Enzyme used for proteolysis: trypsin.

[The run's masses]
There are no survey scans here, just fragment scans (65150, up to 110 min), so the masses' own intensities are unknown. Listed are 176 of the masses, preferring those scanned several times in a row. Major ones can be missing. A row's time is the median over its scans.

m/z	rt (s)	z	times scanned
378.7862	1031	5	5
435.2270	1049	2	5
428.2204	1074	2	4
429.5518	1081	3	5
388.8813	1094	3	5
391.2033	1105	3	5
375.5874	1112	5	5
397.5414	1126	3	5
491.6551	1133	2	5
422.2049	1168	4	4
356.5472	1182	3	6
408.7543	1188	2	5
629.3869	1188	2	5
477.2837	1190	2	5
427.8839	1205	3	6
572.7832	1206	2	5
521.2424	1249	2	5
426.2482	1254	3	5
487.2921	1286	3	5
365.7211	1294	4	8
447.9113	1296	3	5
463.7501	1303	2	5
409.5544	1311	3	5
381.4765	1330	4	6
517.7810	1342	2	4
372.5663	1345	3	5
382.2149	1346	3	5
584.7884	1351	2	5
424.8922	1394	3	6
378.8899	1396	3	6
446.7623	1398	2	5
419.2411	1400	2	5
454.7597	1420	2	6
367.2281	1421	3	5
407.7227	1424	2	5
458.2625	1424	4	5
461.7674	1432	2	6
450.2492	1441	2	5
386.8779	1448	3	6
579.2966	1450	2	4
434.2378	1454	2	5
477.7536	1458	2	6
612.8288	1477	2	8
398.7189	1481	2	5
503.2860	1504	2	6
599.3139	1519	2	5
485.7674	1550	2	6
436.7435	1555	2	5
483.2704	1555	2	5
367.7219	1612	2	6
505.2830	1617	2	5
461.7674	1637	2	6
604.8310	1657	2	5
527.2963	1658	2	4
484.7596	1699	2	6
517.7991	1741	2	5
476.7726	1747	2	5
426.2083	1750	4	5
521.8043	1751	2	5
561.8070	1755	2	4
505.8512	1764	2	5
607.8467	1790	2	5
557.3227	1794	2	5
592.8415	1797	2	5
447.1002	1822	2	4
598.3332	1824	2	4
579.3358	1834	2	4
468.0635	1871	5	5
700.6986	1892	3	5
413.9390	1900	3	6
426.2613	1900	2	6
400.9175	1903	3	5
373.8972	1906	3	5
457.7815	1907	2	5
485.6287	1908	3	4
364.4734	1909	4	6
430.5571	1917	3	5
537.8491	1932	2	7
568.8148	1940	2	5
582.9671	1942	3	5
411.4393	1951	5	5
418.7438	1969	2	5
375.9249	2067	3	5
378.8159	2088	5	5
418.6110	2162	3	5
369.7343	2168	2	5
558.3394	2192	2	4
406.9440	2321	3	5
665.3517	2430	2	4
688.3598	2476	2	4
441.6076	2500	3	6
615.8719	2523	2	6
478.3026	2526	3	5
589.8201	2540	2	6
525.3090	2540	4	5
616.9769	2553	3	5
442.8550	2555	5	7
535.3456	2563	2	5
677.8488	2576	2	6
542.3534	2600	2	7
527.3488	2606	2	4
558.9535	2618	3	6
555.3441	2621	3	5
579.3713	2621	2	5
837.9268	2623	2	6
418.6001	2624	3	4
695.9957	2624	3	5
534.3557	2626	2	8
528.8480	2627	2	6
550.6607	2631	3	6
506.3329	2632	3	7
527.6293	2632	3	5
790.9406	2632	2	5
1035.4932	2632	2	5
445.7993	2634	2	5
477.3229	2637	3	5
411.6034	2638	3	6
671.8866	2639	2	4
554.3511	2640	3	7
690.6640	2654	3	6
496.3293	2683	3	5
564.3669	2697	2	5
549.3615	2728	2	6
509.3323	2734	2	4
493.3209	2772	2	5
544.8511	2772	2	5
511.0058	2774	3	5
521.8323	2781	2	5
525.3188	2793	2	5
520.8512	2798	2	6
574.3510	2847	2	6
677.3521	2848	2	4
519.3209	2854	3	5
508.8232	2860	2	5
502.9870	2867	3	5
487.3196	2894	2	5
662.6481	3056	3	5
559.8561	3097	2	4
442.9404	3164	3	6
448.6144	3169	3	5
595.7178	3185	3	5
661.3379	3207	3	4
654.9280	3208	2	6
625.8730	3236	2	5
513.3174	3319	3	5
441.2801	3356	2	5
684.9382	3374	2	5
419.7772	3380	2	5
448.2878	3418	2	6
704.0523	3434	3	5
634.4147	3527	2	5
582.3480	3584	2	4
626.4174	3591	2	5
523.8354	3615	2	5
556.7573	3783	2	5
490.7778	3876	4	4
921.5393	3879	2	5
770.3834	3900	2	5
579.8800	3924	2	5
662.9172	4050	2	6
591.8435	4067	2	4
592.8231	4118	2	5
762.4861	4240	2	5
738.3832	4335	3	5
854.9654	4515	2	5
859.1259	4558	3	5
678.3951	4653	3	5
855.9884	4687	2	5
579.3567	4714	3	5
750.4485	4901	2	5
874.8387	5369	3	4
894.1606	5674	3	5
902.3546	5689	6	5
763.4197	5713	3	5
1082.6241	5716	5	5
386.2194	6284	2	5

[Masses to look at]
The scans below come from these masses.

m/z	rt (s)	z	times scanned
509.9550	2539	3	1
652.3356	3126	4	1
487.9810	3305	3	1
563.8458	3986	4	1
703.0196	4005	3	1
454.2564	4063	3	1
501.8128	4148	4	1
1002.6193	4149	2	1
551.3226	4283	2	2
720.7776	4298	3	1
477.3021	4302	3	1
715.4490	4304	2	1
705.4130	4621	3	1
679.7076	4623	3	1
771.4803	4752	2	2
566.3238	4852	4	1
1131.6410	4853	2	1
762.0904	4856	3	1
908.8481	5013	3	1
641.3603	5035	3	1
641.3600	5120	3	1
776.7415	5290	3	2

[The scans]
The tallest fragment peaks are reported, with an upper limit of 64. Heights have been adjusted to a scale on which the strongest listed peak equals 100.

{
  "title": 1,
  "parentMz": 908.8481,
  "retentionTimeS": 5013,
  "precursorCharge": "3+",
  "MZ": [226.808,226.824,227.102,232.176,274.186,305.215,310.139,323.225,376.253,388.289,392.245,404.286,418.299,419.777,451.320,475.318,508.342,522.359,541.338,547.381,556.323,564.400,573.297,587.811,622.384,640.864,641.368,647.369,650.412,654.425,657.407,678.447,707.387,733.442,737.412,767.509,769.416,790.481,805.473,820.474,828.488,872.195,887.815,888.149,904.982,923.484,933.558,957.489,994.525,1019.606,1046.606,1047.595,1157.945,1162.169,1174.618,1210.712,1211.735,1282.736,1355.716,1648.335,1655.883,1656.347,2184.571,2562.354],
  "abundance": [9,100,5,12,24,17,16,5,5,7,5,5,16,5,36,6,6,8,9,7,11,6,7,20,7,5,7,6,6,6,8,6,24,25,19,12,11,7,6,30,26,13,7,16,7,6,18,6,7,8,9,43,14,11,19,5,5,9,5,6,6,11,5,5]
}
Peptide candidates:
  [TMTpro]-HVLIATDGVFSM[Oxidation]DGVIANLK[TMTpro] - fairly confident
What each peak is:
mz,ion
451.320,y1
564.400,y2
678.447,y3
640.864,y9²⁺
541.338,b2
654.425,b3
767.509,b4
419.777,b5²⁺
556.323,b8²⁺
1210.712,b9
547.381,y2-NH3
305.215,cleaved tag
641.368,y9²⁺ M+1

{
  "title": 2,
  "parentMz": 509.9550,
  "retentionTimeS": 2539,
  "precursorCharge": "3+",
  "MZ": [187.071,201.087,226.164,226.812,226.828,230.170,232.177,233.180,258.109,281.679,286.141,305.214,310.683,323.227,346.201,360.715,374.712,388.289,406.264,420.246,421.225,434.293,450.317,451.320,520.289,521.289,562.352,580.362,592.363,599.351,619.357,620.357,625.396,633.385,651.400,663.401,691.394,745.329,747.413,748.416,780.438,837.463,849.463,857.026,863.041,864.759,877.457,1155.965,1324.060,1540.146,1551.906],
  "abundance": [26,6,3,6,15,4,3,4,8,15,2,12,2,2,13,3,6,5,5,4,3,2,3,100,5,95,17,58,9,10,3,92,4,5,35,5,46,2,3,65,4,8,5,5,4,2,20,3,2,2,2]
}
Peptide candidates:
  [TMTpro]-TDVAGEAEK[TMTpro] - confident
What each peak is:
mz,ion
451.320,y1
226.164,y1²⁺
580.362,y2
651.400,y3
780.438,y4
837.463,y5
406.264,b1
521.289,b2
620.357,b3
691.394,b4
748.416,b5
877.457,b6
434.293,y1-NH3
562.352,y2-H2O
281.679,y2-H2O²⁺
633.385,y3-H2O
592.363,a3
663.401,a4
849.463,a6
187.071,int. GE
201.087,int. EA
258.109,int. AGE
286.141,int. DVA
305.214,cleaved tag

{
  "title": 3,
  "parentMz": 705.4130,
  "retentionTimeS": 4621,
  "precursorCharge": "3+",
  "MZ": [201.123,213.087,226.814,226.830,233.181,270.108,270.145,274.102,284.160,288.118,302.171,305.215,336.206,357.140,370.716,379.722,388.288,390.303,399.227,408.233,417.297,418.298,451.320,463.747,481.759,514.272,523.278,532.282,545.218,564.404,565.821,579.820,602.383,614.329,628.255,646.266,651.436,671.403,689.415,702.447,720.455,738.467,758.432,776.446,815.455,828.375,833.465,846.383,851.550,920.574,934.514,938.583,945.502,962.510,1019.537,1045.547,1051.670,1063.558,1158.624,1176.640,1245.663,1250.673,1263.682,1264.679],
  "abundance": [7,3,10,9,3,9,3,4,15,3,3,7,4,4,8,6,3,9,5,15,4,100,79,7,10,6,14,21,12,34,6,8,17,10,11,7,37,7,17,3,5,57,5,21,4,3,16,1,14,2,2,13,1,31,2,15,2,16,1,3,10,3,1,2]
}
Peptide candidates:
  [TMTpro]-IPSSSGETLSLSSLK[TMTpro] - confident
What each peak is:
mz,ion
451.320,y1
564.404,y2
651.436,y3
738.467,y4
851.550,y5
938.583,y6
1051.670,y7
418.298,b1
602.383,b3
689.415,b4
776.446,b5
833.465,b6
962.510,b7
1063.558,b8
1176.640,b9
1263.682,b10
720.455,y4-H2O
920.574,y6-H2O
671.403,b4-H2O
758.432,b5-H2O
815.455,b6-H2O
1045.547,b8-H2O
1158.624,b9-H2O
1245.663,b10-H2O
390.303,a1
934.514,a7
201.123,int. LS
270.108,int. GET-H2O
274.102,int. SGE
284.160,int. TLS-H2O
288.118,int. GET
302.171,int. TLS
545.218,int. PSSSGE
305.215,cleaved tag

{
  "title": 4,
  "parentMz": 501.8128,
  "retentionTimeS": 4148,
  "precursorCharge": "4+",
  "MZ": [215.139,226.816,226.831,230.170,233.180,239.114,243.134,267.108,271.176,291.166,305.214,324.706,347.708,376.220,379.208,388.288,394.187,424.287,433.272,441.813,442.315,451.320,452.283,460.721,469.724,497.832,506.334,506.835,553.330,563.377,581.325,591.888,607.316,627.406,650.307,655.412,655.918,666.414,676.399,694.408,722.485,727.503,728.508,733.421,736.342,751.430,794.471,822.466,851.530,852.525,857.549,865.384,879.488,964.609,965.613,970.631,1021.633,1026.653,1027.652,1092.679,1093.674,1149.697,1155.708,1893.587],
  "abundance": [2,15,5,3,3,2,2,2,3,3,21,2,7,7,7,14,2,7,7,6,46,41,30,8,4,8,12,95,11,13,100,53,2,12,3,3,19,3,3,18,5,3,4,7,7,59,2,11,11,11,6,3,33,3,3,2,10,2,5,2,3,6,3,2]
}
Peptide candidates:
  [TMTpro]-FELGAGIEK[TMTpro]K[TMTpro] - confident
What each peak is:
mz,ion
451.320,y1
442.315,y2²⁺
506.835,y3²⁺
563.377,y4²⁺
591.888,y5²⁺
627.406,y6²⁺
655.918,y7²⁺
452.283,b1
581.325,b2
694.408,b3
751.430,b4
822.466,b5
879.488,b6
497.832,y3-H2O²⁺
676.399,b3-H2O
733.421,b4-H2O
424.287,a1
553.330,a2
666.414,a3
794.471,a5
215.139,int. EL-CO
243.134,int. EL
305.214,cleaved tag

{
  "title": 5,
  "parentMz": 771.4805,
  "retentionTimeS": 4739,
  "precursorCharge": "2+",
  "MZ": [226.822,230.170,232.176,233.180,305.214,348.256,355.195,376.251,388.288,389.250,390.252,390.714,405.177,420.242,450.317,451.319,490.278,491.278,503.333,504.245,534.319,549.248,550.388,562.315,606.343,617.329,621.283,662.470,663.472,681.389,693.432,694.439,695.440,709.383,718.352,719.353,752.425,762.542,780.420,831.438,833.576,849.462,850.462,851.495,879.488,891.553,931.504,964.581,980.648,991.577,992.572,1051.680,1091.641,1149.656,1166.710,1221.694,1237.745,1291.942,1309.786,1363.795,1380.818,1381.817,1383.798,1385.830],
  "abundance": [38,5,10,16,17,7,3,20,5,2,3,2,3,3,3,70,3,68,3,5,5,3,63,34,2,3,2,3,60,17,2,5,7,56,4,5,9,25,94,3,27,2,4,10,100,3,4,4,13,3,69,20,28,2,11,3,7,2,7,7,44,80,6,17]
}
Peptide candidates:
  [TMTpro]-ADAFAVIVK[TMTpro] - confident
What each peak is:
mz,ion
451.319,y1
550.388,y2
663.472,y3
762.542,y4
833.576,y5
980.648,y6
1051.680,y7
1166.710,y8
376.251,b1
491.278,b2
562.315,b3
709.383,b4
780.420,b5
879.488,b6
992.572,b7
1091.641,b8
348.256,a1
534.319,a3
681.389,a4
752.425,a5
851.495,a6
964.581,a7
405.177,int. DAFA
305.214,cleaved tag

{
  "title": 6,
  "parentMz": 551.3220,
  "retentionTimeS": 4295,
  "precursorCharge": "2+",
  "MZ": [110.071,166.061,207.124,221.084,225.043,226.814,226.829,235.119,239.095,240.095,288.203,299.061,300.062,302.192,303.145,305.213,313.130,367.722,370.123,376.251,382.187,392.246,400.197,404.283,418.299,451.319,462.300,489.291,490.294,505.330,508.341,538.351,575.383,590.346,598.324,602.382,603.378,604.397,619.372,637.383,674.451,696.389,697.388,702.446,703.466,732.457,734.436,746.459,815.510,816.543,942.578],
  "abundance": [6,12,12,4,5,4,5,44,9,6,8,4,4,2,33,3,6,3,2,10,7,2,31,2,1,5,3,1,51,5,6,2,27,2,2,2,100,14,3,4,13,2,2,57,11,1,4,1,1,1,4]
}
Peptide candidates:
  [TMTpro]-ANLVPHF - fairly confident
What each peak is:
mz,ion
303.145,y2
400.197,y3
376.251,b1
490.294,b2
603.378,b3
702.446,b4
382.187,y3-H2O
462.300,a2
575.383,a3
674.451,a4
207.124,int. PH-CO
235.119,int. PH
110.071,imm H
305.213,cleaved tag
Likely interfering peptide: [TMTpro]-SLVVLTPEGK[TMTpro] (3+), giving y1 451.319, b2 505.330, y2 508.341, b3 604.397, y3 637.383, b4 703.466, y4 734.436

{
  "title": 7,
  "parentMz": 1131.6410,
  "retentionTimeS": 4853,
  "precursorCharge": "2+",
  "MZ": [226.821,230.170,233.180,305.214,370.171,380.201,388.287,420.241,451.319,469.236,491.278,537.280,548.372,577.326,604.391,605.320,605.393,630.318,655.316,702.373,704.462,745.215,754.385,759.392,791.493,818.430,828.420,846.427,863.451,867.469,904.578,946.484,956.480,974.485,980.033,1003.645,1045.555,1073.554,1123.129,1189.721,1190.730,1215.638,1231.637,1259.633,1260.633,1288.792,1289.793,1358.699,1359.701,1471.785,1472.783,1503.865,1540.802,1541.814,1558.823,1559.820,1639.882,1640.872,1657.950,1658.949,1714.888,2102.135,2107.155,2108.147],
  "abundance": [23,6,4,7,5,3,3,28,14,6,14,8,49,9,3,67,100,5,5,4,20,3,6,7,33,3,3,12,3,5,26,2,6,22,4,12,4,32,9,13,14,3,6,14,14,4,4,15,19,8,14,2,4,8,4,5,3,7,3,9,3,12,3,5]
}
Peptide candidates:
  [TMTpro]-DANPGSQVWVLSVGPK[TMTpro] - confident
What each peak is:
mz,ion
451.319,y1
548.372,y2
605.393,y3
704.462,y4
791.493,y5
904.578,y6
1003.645,y7
1189.721,y8
1288.792,y9
1657.950,y13
420.241,b1
491.278,b2
605.320,b3
702.373,b4
759.392,b5
846.427,b6
974.485,b7
1073.554,b8
1259.633,b9
1358.699,b10
1471.785,b11
1558.823,b12
828.420,b6-H2O
956.480,b7-H2O
1540.802,b12-H2O
1639.882,b13-H2O
1640.872,b13-NH3
577.326,a3
818.430,a6
946.484,a7
1045.555,a8
1231.637,a9
1123.129,parent-NH3²⁺
370.171,int. PGSQ
469.236,int. PGSQV
655.316,int. PGSQVW
305.214,cleaved tag
1190.730,y8 M+1
1260.633,b9 M+1
1289.793,y9 M+1
1359.701,b10 M+1
1472.783,b11 M+1
1559.820,b12 M+1

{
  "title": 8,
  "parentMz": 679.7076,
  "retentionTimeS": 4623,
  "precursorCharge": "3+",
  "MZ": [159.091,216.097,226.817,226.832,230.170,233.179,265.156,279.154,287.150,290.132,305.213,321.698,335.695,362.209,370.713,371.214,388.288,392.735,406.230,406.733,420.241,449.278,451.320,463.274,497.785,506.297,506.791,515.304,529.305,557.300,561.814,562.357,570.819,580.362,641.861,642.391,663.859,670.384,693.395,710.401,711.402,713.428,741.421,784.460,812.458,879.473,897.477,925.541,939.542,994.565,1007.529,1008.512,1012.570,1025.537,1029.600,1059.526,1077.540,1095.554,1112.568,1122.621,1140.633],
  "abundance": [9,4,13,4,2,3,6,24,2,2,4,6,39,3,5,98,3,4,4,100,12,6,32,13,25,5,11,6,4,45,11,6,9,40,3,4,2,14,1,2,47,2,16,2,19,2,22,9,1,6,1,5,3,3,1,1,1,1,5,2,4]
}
Peptide candidates:
  [TMTpro]-DHLAALSQWMEK[TMTpro] - confident
What each peak is:
mz,ion
451.320,y1
580.362,y2
711.402,y3
897.477,y4
1025.537,y5
1112.568,y6
420.241,b1
557.300,b2
279.154,b2²⁺
670.384,b3
335.695,b3²⁺
741.421,b4
371.214,b4²⁺
812.458,b5
406.733,b5²⁺
925.541,b6
463.274,b6²⁺
1012.570,b7
506.791,b7²⁺
1140.633,b8
570.819,b8²⁺
663.859,b9²⁺
562.357,y2-H2O
693.395,y3-H2O
879.473,y4-H2O
1007.529,y5-H2O
1008.512,y5-NH3
1095.554,y6-NH3
362.209,b4-H2O²⁺
994.565,b7-H2O
497.785,b7-H2O²⁺
1122.621,b8-H2O
561.814,b8-H2O²⁺
529.305,a2
642.391,a3
713.428,a4
784.460,a5
216.097,int. SQ
159.091,imm W
305.213,cleaved tag

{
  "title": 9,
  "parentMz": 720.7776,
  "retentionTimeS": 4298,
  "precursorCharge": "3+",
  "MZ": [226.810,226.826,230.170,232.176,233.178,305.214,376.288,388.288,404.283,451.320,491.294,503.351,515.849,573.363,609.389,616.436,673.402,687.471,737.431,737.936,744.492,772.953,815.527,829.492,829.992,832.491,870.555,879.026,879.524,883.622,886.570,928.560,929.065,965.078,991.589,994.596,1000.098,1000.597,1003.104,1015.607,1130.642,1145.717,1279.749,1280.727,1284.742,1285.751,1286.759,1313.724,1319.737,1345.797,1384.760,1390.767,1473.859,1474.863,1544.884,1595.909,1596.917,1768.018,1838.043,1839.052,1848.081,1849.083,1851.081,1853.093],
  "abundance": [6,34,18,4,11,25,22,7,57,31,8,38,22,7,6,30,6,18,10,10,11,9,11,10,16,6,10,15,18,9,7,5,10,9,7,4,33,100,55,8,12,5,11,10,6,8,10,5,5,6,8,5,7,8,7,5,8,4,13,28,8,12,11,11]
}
Peptide candidates:
  [TMTpro]-VVLAGAAEDFK[TMTpro]K[TMTpro] - confident
What each peak is:
mz,ion
451.320,y1
883.622,y2
515.849,y3²⁺
1145.717,y4
573.363,y4²⁺
1345.797,y6
673.402,y6²⁺
1473.859,y8
737.431,y8²⁺
1544.884,y9
772.953,y9²⁺
829.492,y10²⁺
879.026,y11²⁺
404.283,b1
503.351,b2
616.436,b3
687.471,b4
744.492,b5
815.527,b6
886.570,b7
1015.607,b8
1130.642,b9
376.288,a1
305.214,cleaved tag
737.936,y8²⁺ M+1
829.992,y10²⁺ M+1
879.524,y11²⁺ M+1
1474.863,y8 M+1

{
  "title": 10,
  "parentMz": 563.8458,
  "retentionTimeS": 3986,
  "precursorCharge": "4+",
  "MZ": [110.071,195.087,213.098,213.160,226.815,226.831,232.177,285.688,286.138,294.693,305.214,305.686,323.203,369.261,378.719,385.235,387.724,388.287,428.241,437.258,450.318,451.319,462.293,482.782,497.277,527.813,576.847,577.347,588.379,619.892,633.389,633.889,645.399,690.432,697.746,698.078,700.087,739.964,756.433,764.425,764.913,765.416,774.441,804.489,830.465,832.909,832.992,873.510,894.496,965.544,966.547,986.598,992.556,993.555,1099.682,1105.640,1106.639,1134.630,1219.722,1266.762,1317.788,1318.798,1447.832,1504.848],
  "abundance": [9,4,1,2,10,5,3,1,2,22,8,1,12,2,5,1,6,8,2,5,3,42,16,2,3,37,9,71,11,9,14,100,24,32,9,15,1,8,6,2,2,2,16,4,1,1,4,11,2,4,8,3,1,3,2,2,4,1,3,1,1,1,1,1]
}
Peptide candidates:
  [TMTpro]-K[TMTpro]GEMVLIVEGHK[TMTpro] - confident
What each peak is:
mz,ion
451.319,y1
588.379,y2
294.693,y2²⁺
645.399,y3
323.203,y3²⁺
774.441,y4
387.724,y4²⁺
873.510,y5
437.258,y5²⁺
986.598,y6
1099.682,y7
369.261,b1²⁺
462.293,b3²⁺
527.813,b4²⁺
577.347,b5²⁺
1266.762,b6
633.889,b6²⁺
690.432,b7²⁺
739.964,b8²⁺
804.489,b9²⁺
832.992,b10²⁺
756.433,y4-H2O
378.719,y4-H2O²⁺
195.087,int. GH
213.160,int. VL
286.138,int. VEG
110.071,imm H
305.214,cleaved tag

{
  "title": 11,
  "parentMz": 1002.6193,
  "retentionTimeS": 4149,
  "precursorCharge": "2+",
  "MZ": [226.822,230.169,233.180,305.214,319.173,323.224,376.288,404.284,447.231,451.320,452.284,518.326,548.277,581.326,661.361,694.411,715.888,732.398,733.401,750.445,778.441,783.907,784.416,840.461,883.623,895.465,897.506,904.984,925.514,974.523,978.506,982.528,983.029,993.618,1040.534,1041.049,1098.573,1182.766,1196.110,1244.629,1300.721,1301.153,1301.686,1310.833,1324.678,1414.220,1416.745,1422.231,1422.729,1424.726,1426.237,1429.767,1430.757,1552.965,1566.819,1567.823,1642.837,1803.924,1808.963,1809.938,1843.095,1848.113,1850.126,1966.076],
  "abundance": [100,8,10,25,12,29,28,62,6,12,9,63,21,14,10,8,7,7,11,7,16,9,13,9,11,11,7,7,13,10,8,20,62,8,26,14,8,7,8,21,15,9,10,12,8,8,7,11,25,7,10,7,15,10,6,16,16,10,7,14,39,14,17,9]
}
Same neutral mass as scan 4, at another charge and at about the same time. Recurring here: that scan's b1, b2, b3 and y1.
Peptide candidates:
  [TMTpro]-FELGAGIEK[TMTpro]K[TMTpro] - fairly confident
What each peak is:
mz,ion
451.320,y1
883.623,y2
1182.766,y5
1310.833,y7
1552.965,y9
452.284,b1
581.326,b2
694.411,b3
993.618,parent-H2O²⁺
305.214,cleaved tag

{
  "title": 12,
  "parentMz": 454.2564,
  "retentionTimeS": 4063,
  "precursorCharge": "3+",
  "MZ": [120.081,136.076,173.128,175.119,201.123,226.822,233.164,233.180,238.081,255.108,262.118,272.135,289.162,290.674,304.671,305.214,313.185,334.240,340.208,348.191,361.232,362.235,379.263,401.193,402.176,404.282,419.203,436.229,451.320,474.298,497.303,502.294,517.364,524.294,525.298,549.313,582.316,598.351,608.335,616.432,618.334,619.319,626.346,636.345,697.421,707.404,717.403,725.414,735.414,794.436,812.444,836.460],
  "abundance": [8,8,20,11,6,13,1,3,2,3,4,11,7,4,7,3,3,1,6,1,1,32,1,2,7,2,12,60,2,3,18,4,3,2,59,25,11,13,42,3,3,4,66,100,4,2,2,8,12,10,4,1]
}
Peptide candidates:
  [TMTpro]-GYTVSIFNR - confident
What each peak is:
mz,ion
175.119,y1
289.162,y2
436.229,y3
549.313,y4
636.345,y5
735.414,y6
836.460,y7
362.235,b1
525.298,b2
626.346,b3
725.414,b4
812.444,b5
272.135,y2-NH3
419.203,y3-NH3
618.334,y5-H2O
619.319,y5-NH3
717.403,y6-H2O
608.335,b3-H2O
707.404,b4-H2O
794.436,b5-H2O
334.240,a1
497.303,a2
598.351,a3
697.421,a4
173.128,int. TV-CO
201.123,int. TV
262.118,int. FN
348.191,int. SIF
120.081,imm F
136.076,imm Y
305.214,cleaved tag

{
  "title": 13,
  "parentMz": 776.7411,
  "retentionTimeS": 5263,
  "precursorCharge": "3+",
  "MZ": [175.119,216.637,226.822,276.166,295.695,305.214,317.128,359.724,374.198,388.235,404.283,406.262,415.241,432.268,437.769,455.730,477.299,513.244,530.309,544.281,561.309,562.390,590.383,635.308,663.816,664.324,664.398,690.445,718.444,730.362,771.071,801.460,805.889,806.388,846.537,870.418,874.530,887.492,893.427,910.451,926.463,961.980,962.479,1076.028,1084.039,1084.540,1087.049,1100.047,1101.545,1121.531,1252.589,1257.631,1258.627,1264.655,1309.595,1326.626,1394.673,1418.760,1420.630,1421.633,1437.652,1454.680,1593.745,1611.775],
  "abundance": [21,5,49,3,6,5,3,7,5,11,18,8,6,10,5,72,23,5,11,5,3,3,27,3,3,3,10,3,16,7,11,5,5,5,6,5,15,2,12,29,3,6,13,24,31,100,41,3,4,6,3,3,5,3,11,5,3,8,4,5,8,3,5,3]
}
Peptide candidates:
  [TMTpro]-TALQGVQGMLDYWETRR - confident
What each peak is:
mz,ion
175.119,y1
432.268,y3
216.637,y3²⁺
561.309,y4
374.198,y5²⁺
910.451,y6
455.730,y6²⁺
513.244,y7²⁺
635.308,y9²⁺
1326.626,y10
663.816,y10²⁺
1454.680,y11
805.889,y13²⁺
926.463,y15²⁺
961.980,y16²⁺
406.262,b1
477.299,b2
590.383,b3
718.444,b4
874.530,b6
1418.760,b11
415.241,y3-NH3
544.281,y4-NH3
730.362,y5-NH3
893.427,y6-NH3
1121.531,y8-NH3
1309.595,y10-NH3
1437.652,y11-NH3
1593.745,y13-NH3
562.390,a3
690.445,a4
846.537,a6
771.071,parent-NH3³⁺
317.128,int. QGM
305.214,cleaved tag
664.324,y10²⁺ M+1
806.388,y13²⁺ M+1
962.479,y16²⁺ M+1

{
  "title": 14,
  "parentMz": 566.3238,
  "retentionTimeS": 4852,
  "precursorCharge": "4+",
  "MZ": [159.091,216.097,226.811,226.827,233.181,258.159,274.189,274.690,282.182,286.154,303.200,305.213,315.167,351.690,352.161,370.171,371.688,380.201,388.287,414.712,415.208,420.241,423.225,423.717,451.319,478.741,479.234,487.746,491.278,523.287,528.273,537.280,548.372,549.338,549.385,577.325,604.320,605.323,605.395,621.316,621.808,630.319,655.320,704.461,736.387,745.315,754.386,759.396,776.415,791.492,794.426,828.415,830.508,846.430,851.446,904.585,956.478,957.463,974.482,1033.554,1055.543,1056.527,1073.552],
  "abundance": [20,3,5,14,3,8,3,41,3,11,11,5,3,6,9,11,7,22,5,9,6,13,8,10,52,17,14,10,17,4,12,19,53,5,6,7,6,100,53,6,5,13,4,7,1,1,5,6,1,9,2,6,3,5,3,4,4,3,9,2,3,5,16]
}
Same neutral mass as scan 7, at another charge and at about the same time. Recurring here: scan 7's b7, b8, y1, y2, y3, y4, y5 and y6.
Peptide candidates:
  [TMTpro]-DANPGSQVWVLSVGPK[TMTpro] - confident
What each peak is:
mz,ion
451.319,y1
548.372,y2
274.690,y2²⁺
605.395,y3
303.200,y3²⁺
704.461,y4
791.492,y5
904.585,y6
420.241,b1
491.278,b2
605.323,b3
759.396,b5
846.430,b6
974.482,b7
1073.552,b8
828.415,b6-H2O
956.478,b7-H2O
957.463,b7-NH3
1055.543,b8-H2O
1056.527,b8-NH3
577.325,a3
216.097,int. SQ
258.159,int. VW-CO
286.154,int. VW
315.167,int. SQV
370.171,int. PGSQ
655.320,int. PGSQVW
159.091,imm W
305.213,cleaved tag

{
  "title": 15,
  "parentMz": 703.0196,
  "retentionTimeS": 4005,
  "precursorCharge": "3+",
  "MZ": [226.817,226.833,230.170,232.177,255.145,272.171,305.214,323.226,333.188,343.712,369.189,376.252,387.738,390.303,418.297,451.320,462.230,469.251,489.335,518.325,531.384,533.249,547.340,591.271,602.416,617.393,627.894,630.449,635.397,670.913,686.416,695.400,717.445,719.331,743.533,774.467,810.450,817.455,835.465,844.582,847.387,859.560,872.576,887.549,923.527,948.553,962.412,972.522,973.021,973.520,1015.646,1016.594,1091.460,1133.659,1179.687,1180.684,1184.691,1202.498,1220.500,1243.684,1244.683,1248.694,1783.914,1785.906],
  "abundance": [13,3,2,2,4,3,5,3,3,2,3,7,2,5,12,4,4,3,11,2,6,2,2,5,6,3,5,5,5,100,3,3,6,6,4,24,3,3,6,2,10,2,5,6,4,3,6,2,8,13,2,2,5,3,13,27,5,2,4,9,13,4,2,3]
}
Peptide candidates:
  [TMTpro]-ALIDGIEEDGAQEEASR - confident
What each peak is:
mz,ion
333.188,y3
462.230,y4
591.271,y5
719.331,y6
847.387,y8
962.412,y9
1091.460,y10
1220.500,y11
376.252,b1
489.335,b2
602.416,b3
717.445,b4
774.467,b5
887.549,b6
1016.594,b7
1202.498,y11-H2O
859.560,a6
305.214,cleaved tag
Likely interfering peptide: [TMTpro]-LIVIEM[Oxidation]NPR (2+), giving y2 272.171, b2 531.384, y4 533.249, b3 630.449, b4 743.533, b5 872.576, b7 1133.659

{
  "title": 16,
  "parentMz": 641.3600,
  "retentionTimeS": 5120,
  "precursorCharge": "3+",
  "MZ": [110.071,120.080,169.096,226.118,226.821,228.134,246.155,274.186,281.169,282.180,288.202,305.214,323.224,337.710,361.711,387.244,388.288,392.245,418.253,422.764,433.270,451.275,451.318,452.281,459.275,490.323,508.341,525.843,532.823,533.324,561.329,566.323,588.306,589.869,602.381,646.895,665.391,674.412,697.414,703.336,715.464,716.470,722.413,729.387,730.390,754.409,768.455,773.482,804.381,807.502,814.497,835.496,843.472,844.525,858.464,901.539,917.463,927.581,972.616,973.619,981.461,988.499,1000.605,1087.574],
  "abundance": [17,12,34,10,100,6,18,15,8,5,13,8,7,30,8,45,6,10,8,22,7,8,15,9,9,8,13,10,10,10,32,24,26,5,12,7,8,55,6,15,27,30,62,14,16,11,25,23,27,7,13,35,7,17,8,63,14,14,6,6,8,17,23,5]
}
Peptide candidates:
  [TMTpro]-FNVGLVAITDVQN[Deamidated]AR - tentative
  [TMTpro]-FNVGLVAITDVQ[Deamidated]NAR - tentative
What each peak is, taking the likeliest candidate:
mz,ion
246.155,y2
588.306,y5
703.336,y6
804.381,y7
917.463,y8
988.499,y9
1087.574,y10
452.281,b1
566.323,b2
665.391,b3
722.413,b4
835.496,b5
807.502,a5
120.080,imm F
305.214,cleaved tag

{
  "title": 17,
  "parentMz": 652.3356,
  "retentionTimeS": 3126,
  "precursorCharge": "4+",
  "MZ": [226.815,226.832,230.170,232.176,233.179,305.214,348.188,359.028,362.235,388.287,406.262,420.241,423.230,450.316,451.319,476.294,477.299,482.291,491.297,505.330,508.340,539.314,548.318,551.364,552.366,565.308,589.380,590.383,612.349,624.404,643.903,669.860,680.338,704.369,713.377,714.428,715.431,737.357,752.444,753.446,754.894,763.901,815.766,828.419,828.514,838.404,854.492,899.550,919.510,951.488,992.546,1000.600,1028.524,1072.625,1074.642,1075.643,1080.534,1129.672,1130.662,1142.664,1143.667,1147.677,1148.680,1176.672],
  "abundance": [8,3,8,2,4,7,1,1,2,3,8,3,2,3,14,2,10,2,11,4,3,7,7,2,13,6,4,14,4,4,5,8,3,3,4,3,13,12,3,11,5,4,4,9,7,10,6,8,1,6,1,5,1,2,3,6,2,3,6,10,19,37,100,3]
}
Peptide candidates:
  [TMTpro]-DEK[TMTpro]NQDSTELTGDINYR - confident
What each peak is:
mz,ion
565.308,y4
680.338,y5
737.357,y6
838.404,y7
951.488,y8
1080.534,y9
420.241,b1
491.297,b3²⁺
548.318,b4²⁺
612.349,b5²⁺
669.860,b6²⁺
713.377,b7²⁺
763.901,b8²⁺
828.419,b9²⁺
482.291,b3-H2O²⁺
539.314,b4-H2O²⁺
704.369,b7-H2O²⁺
754.894,b8-H2O²⁺
305.214,cleaved tag

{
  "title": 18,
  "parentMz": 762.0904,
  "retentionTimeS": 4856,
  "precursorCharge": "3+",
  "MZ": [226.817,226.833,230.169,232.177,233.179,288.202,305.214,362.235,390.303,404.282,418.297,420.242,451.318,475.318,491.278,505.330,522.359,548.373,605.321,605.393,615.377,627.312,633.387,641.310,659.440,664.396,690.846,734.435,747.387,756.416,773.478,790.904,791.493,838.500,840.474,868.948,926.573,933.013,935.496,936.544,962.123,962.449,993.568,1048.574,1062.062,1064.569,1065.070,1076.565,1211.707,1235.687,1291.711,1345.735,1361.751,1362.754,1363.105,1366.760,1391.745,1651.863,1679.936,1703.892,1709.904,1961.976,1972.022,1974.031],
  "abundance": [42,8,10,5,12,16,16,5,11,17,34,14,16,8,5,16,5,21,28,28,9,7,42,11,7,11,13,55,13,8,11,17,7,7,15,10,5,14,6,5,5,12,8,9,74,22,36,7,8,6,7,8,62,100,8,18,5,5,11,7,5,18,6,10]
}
Peptide candidates: not identified

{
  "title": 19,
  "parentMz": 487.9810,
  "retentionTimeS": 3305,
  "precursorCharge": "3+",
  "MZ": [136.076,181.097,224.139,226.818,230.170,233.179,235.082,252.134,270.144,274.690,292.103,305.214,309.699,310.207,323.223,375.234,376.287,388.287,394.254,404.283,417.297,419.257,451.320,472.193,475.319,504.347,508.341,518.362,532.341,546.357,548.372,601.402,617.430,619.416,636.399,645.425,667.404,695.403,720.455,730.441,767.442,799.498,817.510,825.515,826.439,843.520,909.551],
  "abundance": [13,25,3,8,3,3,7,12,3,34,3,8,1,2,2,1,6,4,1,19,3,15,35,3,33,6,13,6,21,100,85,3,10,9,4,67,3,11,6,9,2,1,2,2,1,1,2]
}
Peptide candidates:
  [TMTpro]-VAAVPTAPK[TMTpro] - confident
What each peak is:
mz,ion
451.320,y1
548.372,y2
274.690,y2²⁺
310.207,y3²⁺
720.455,y4
817.510,y5
404.283,b1
475.319,b2
546.357,b3
645.425,b4
843.520,b6
601.402,y3-H2O
799.498,y5-H2O
825.515,b6-H2O
376.287,a1
518.362,a3
617.430,a4
252.134,int. PTA-H2O
270.144,int. PTA
305.214,cleaved tag

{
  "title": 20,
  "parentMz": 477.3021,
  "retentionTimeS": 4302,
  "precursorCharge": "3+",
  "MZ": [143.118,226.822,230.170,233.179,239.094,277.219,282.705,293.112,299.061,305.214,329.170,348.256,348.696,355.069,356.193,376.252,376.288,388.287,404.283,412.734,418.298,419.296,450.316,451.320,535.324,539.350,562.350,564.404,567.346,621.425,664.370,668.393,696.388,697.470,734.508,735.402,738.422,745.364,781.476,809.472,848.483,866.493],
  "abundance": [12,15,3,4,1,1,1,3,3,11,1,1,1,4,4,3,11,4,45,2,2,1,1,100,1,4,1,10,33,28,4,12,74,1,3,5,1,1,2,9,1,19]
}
Peptide candidates:
  [TMTpro]-VYELGIK[TMTpro] - confident
What each peak is:
mz,ion
451.320,y1
564.404,y2
282.705,y2²⁺
621.425,y3
734.508,y4
404.283,b1
567.346,b2
696.388,b3
809.472,b4
866.493,b5
848.483,b5-H2O
376.288,a1
539.350,a2
668.393,a3
781.476,a4
293.112,int. YE
305.214,cleaved tag

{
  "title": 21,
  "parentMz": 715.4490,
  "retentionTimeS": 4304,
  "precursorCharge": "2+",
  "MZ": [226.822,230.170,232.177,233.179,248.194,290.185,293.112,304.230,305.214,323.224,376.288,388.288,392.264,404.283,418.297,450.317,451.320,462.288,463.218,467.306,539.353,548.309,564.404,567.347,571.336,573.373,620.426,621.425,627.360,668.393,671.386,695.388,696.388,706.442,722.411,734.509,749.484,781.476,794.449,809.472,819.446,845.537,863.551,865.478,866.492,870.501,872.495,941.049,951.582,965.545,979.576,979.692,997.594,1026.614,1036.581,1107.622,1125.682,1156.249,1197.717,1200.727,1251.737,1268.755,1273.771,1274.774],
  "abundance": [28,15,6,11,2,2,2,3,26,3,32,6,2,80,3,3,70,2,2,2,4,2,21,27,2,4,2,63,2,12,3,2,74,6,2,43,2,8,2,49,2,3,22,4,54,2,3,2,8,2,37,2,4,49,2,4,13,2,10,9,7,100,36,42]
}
Same neutral mass as scan 20, in a different charge state and at about the same time. Recurring here: scan 20's b2, b3, b4, b5, y1, y2, y3 and y4.
Peptide candidates:
  [TMTpro]-VYELGIK[TMTpro] - confident
What each peak is:
mz,ion
451.320,y1
564.404,y2
621.425,y3
734.509,y4
863.551,y5
1026.614,y6
404.283,b1
567.347,b2
696.388,b3
809.472,b4
866.492,b5
979.576,b6
845.537,y5-H2O
376.288,a1
539.353,a2
668.393,a3
781.476,a4
951.582,a6
706.442,parent-H2O²⁺
293.112,int. YE
463.218,int. YELG
305.214,cleaved tag

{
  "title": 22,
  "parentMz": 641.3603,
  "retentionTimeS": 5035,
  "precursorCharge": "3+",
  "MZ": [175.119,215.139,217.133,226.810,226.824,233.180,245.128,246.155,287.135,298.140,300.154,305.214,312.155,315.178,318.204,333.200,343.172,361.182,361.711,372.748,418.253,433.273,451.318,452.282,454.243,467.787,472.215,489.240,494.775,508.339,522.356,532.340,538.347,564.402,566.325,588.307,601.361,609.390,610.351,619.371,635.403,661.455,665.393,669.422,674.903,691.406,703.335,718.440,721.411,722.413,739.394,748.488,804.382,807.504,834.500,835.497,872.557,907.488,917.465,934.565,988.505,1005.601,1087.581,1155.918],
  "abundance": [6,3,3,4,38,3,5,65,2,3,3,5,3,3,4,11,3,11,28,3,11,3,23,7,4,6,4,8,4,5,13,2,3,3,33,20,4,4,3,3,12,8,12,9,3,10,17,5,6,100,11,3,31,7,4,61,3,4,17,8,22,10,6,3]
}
Peptide candidates:
  [TMTpro]-FNVGLVAITDVQN[Deamidated]AR - confident
What each peak is:
mz,ion
175.119,y1
246.155,y2
361.182,y3
489.240,y4
588.307,y5
703.335,y6
804.382,y7
917.465,y8
988.505,y9
1087.581,y10
452.282,b1
566.325,b2
665.393,b3
722.413,b4
835.497,b5
934.565,b6
1005.601,b7
343.172,y3-H2O
472.215,y4-NH3
807.504,a5
215.139,int. IT
305.214,cleaved tag

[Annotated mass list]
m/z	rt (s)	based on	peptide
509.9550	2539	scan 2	[TMTpro]-TDVAGEAEK[TMTpro]
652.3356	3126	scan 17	[TMTpro]-DEK[TMTpro]NQDSTELTGDINYR
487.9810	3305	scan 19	[TMTpro]-VAAVPTAPK[TMTpro]
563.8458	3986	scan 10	[TMTpro]-K[TMTpro]GEMVLIVEGHK[TMTpro]
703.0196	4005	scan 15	[TMTpro]-ALIDGIEEDGAQEEASR
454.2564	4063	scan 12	[TMTpro]-GYTVSIFNR
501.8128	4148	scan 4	[TMTpro]-FELGAGIEK[TMTpro]K[TMTpro]
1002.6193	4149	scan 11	[TMTpro]-FELGAGIEK[TMTpro]K[TMTpro]
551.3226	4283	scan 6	[TMTpro]-ANLVPHF
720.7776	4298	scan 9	[TMTpro]-VVLAGAAEDFK[TMTpro]K[TMTpro]
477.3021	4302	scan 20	[TMTpro]-VYELGIK[TMTpro]
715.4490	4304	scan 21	[TMTpro]-VYELGIK[TMTpro]
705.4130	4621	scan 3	[TMTpro]-IPSSSGETLSLSSLK[TMTpro]
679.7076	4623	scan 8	[TMTpro]-DHLAALSQWMEK[TMTpro]
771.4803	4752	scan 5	[TMTpro]-ADAFAVIVK[TMTpro]
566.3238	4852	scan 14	[TMTpro]-DANPGSQVWVLSVGPK[TMTpro]
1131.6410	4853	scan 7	[TMTpro]-DANPGSQVWVLSVGPK[TMTpro]
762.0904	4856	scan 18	no label
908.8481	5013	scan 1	[TMTpro]-HVLIATDGVFSM[Oxidation]DGVIANLK[TMTpro]
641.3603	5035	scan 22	[TMTpro]-FNVGLVAITDVQN[Deamidated]AR
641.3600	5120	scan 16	[TMTpro]-FNVGLVAITDVQN[Deamidated]AR (site uncertain)
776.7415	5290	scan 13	[TMTpro]-TALQGVQGMLDYWETRR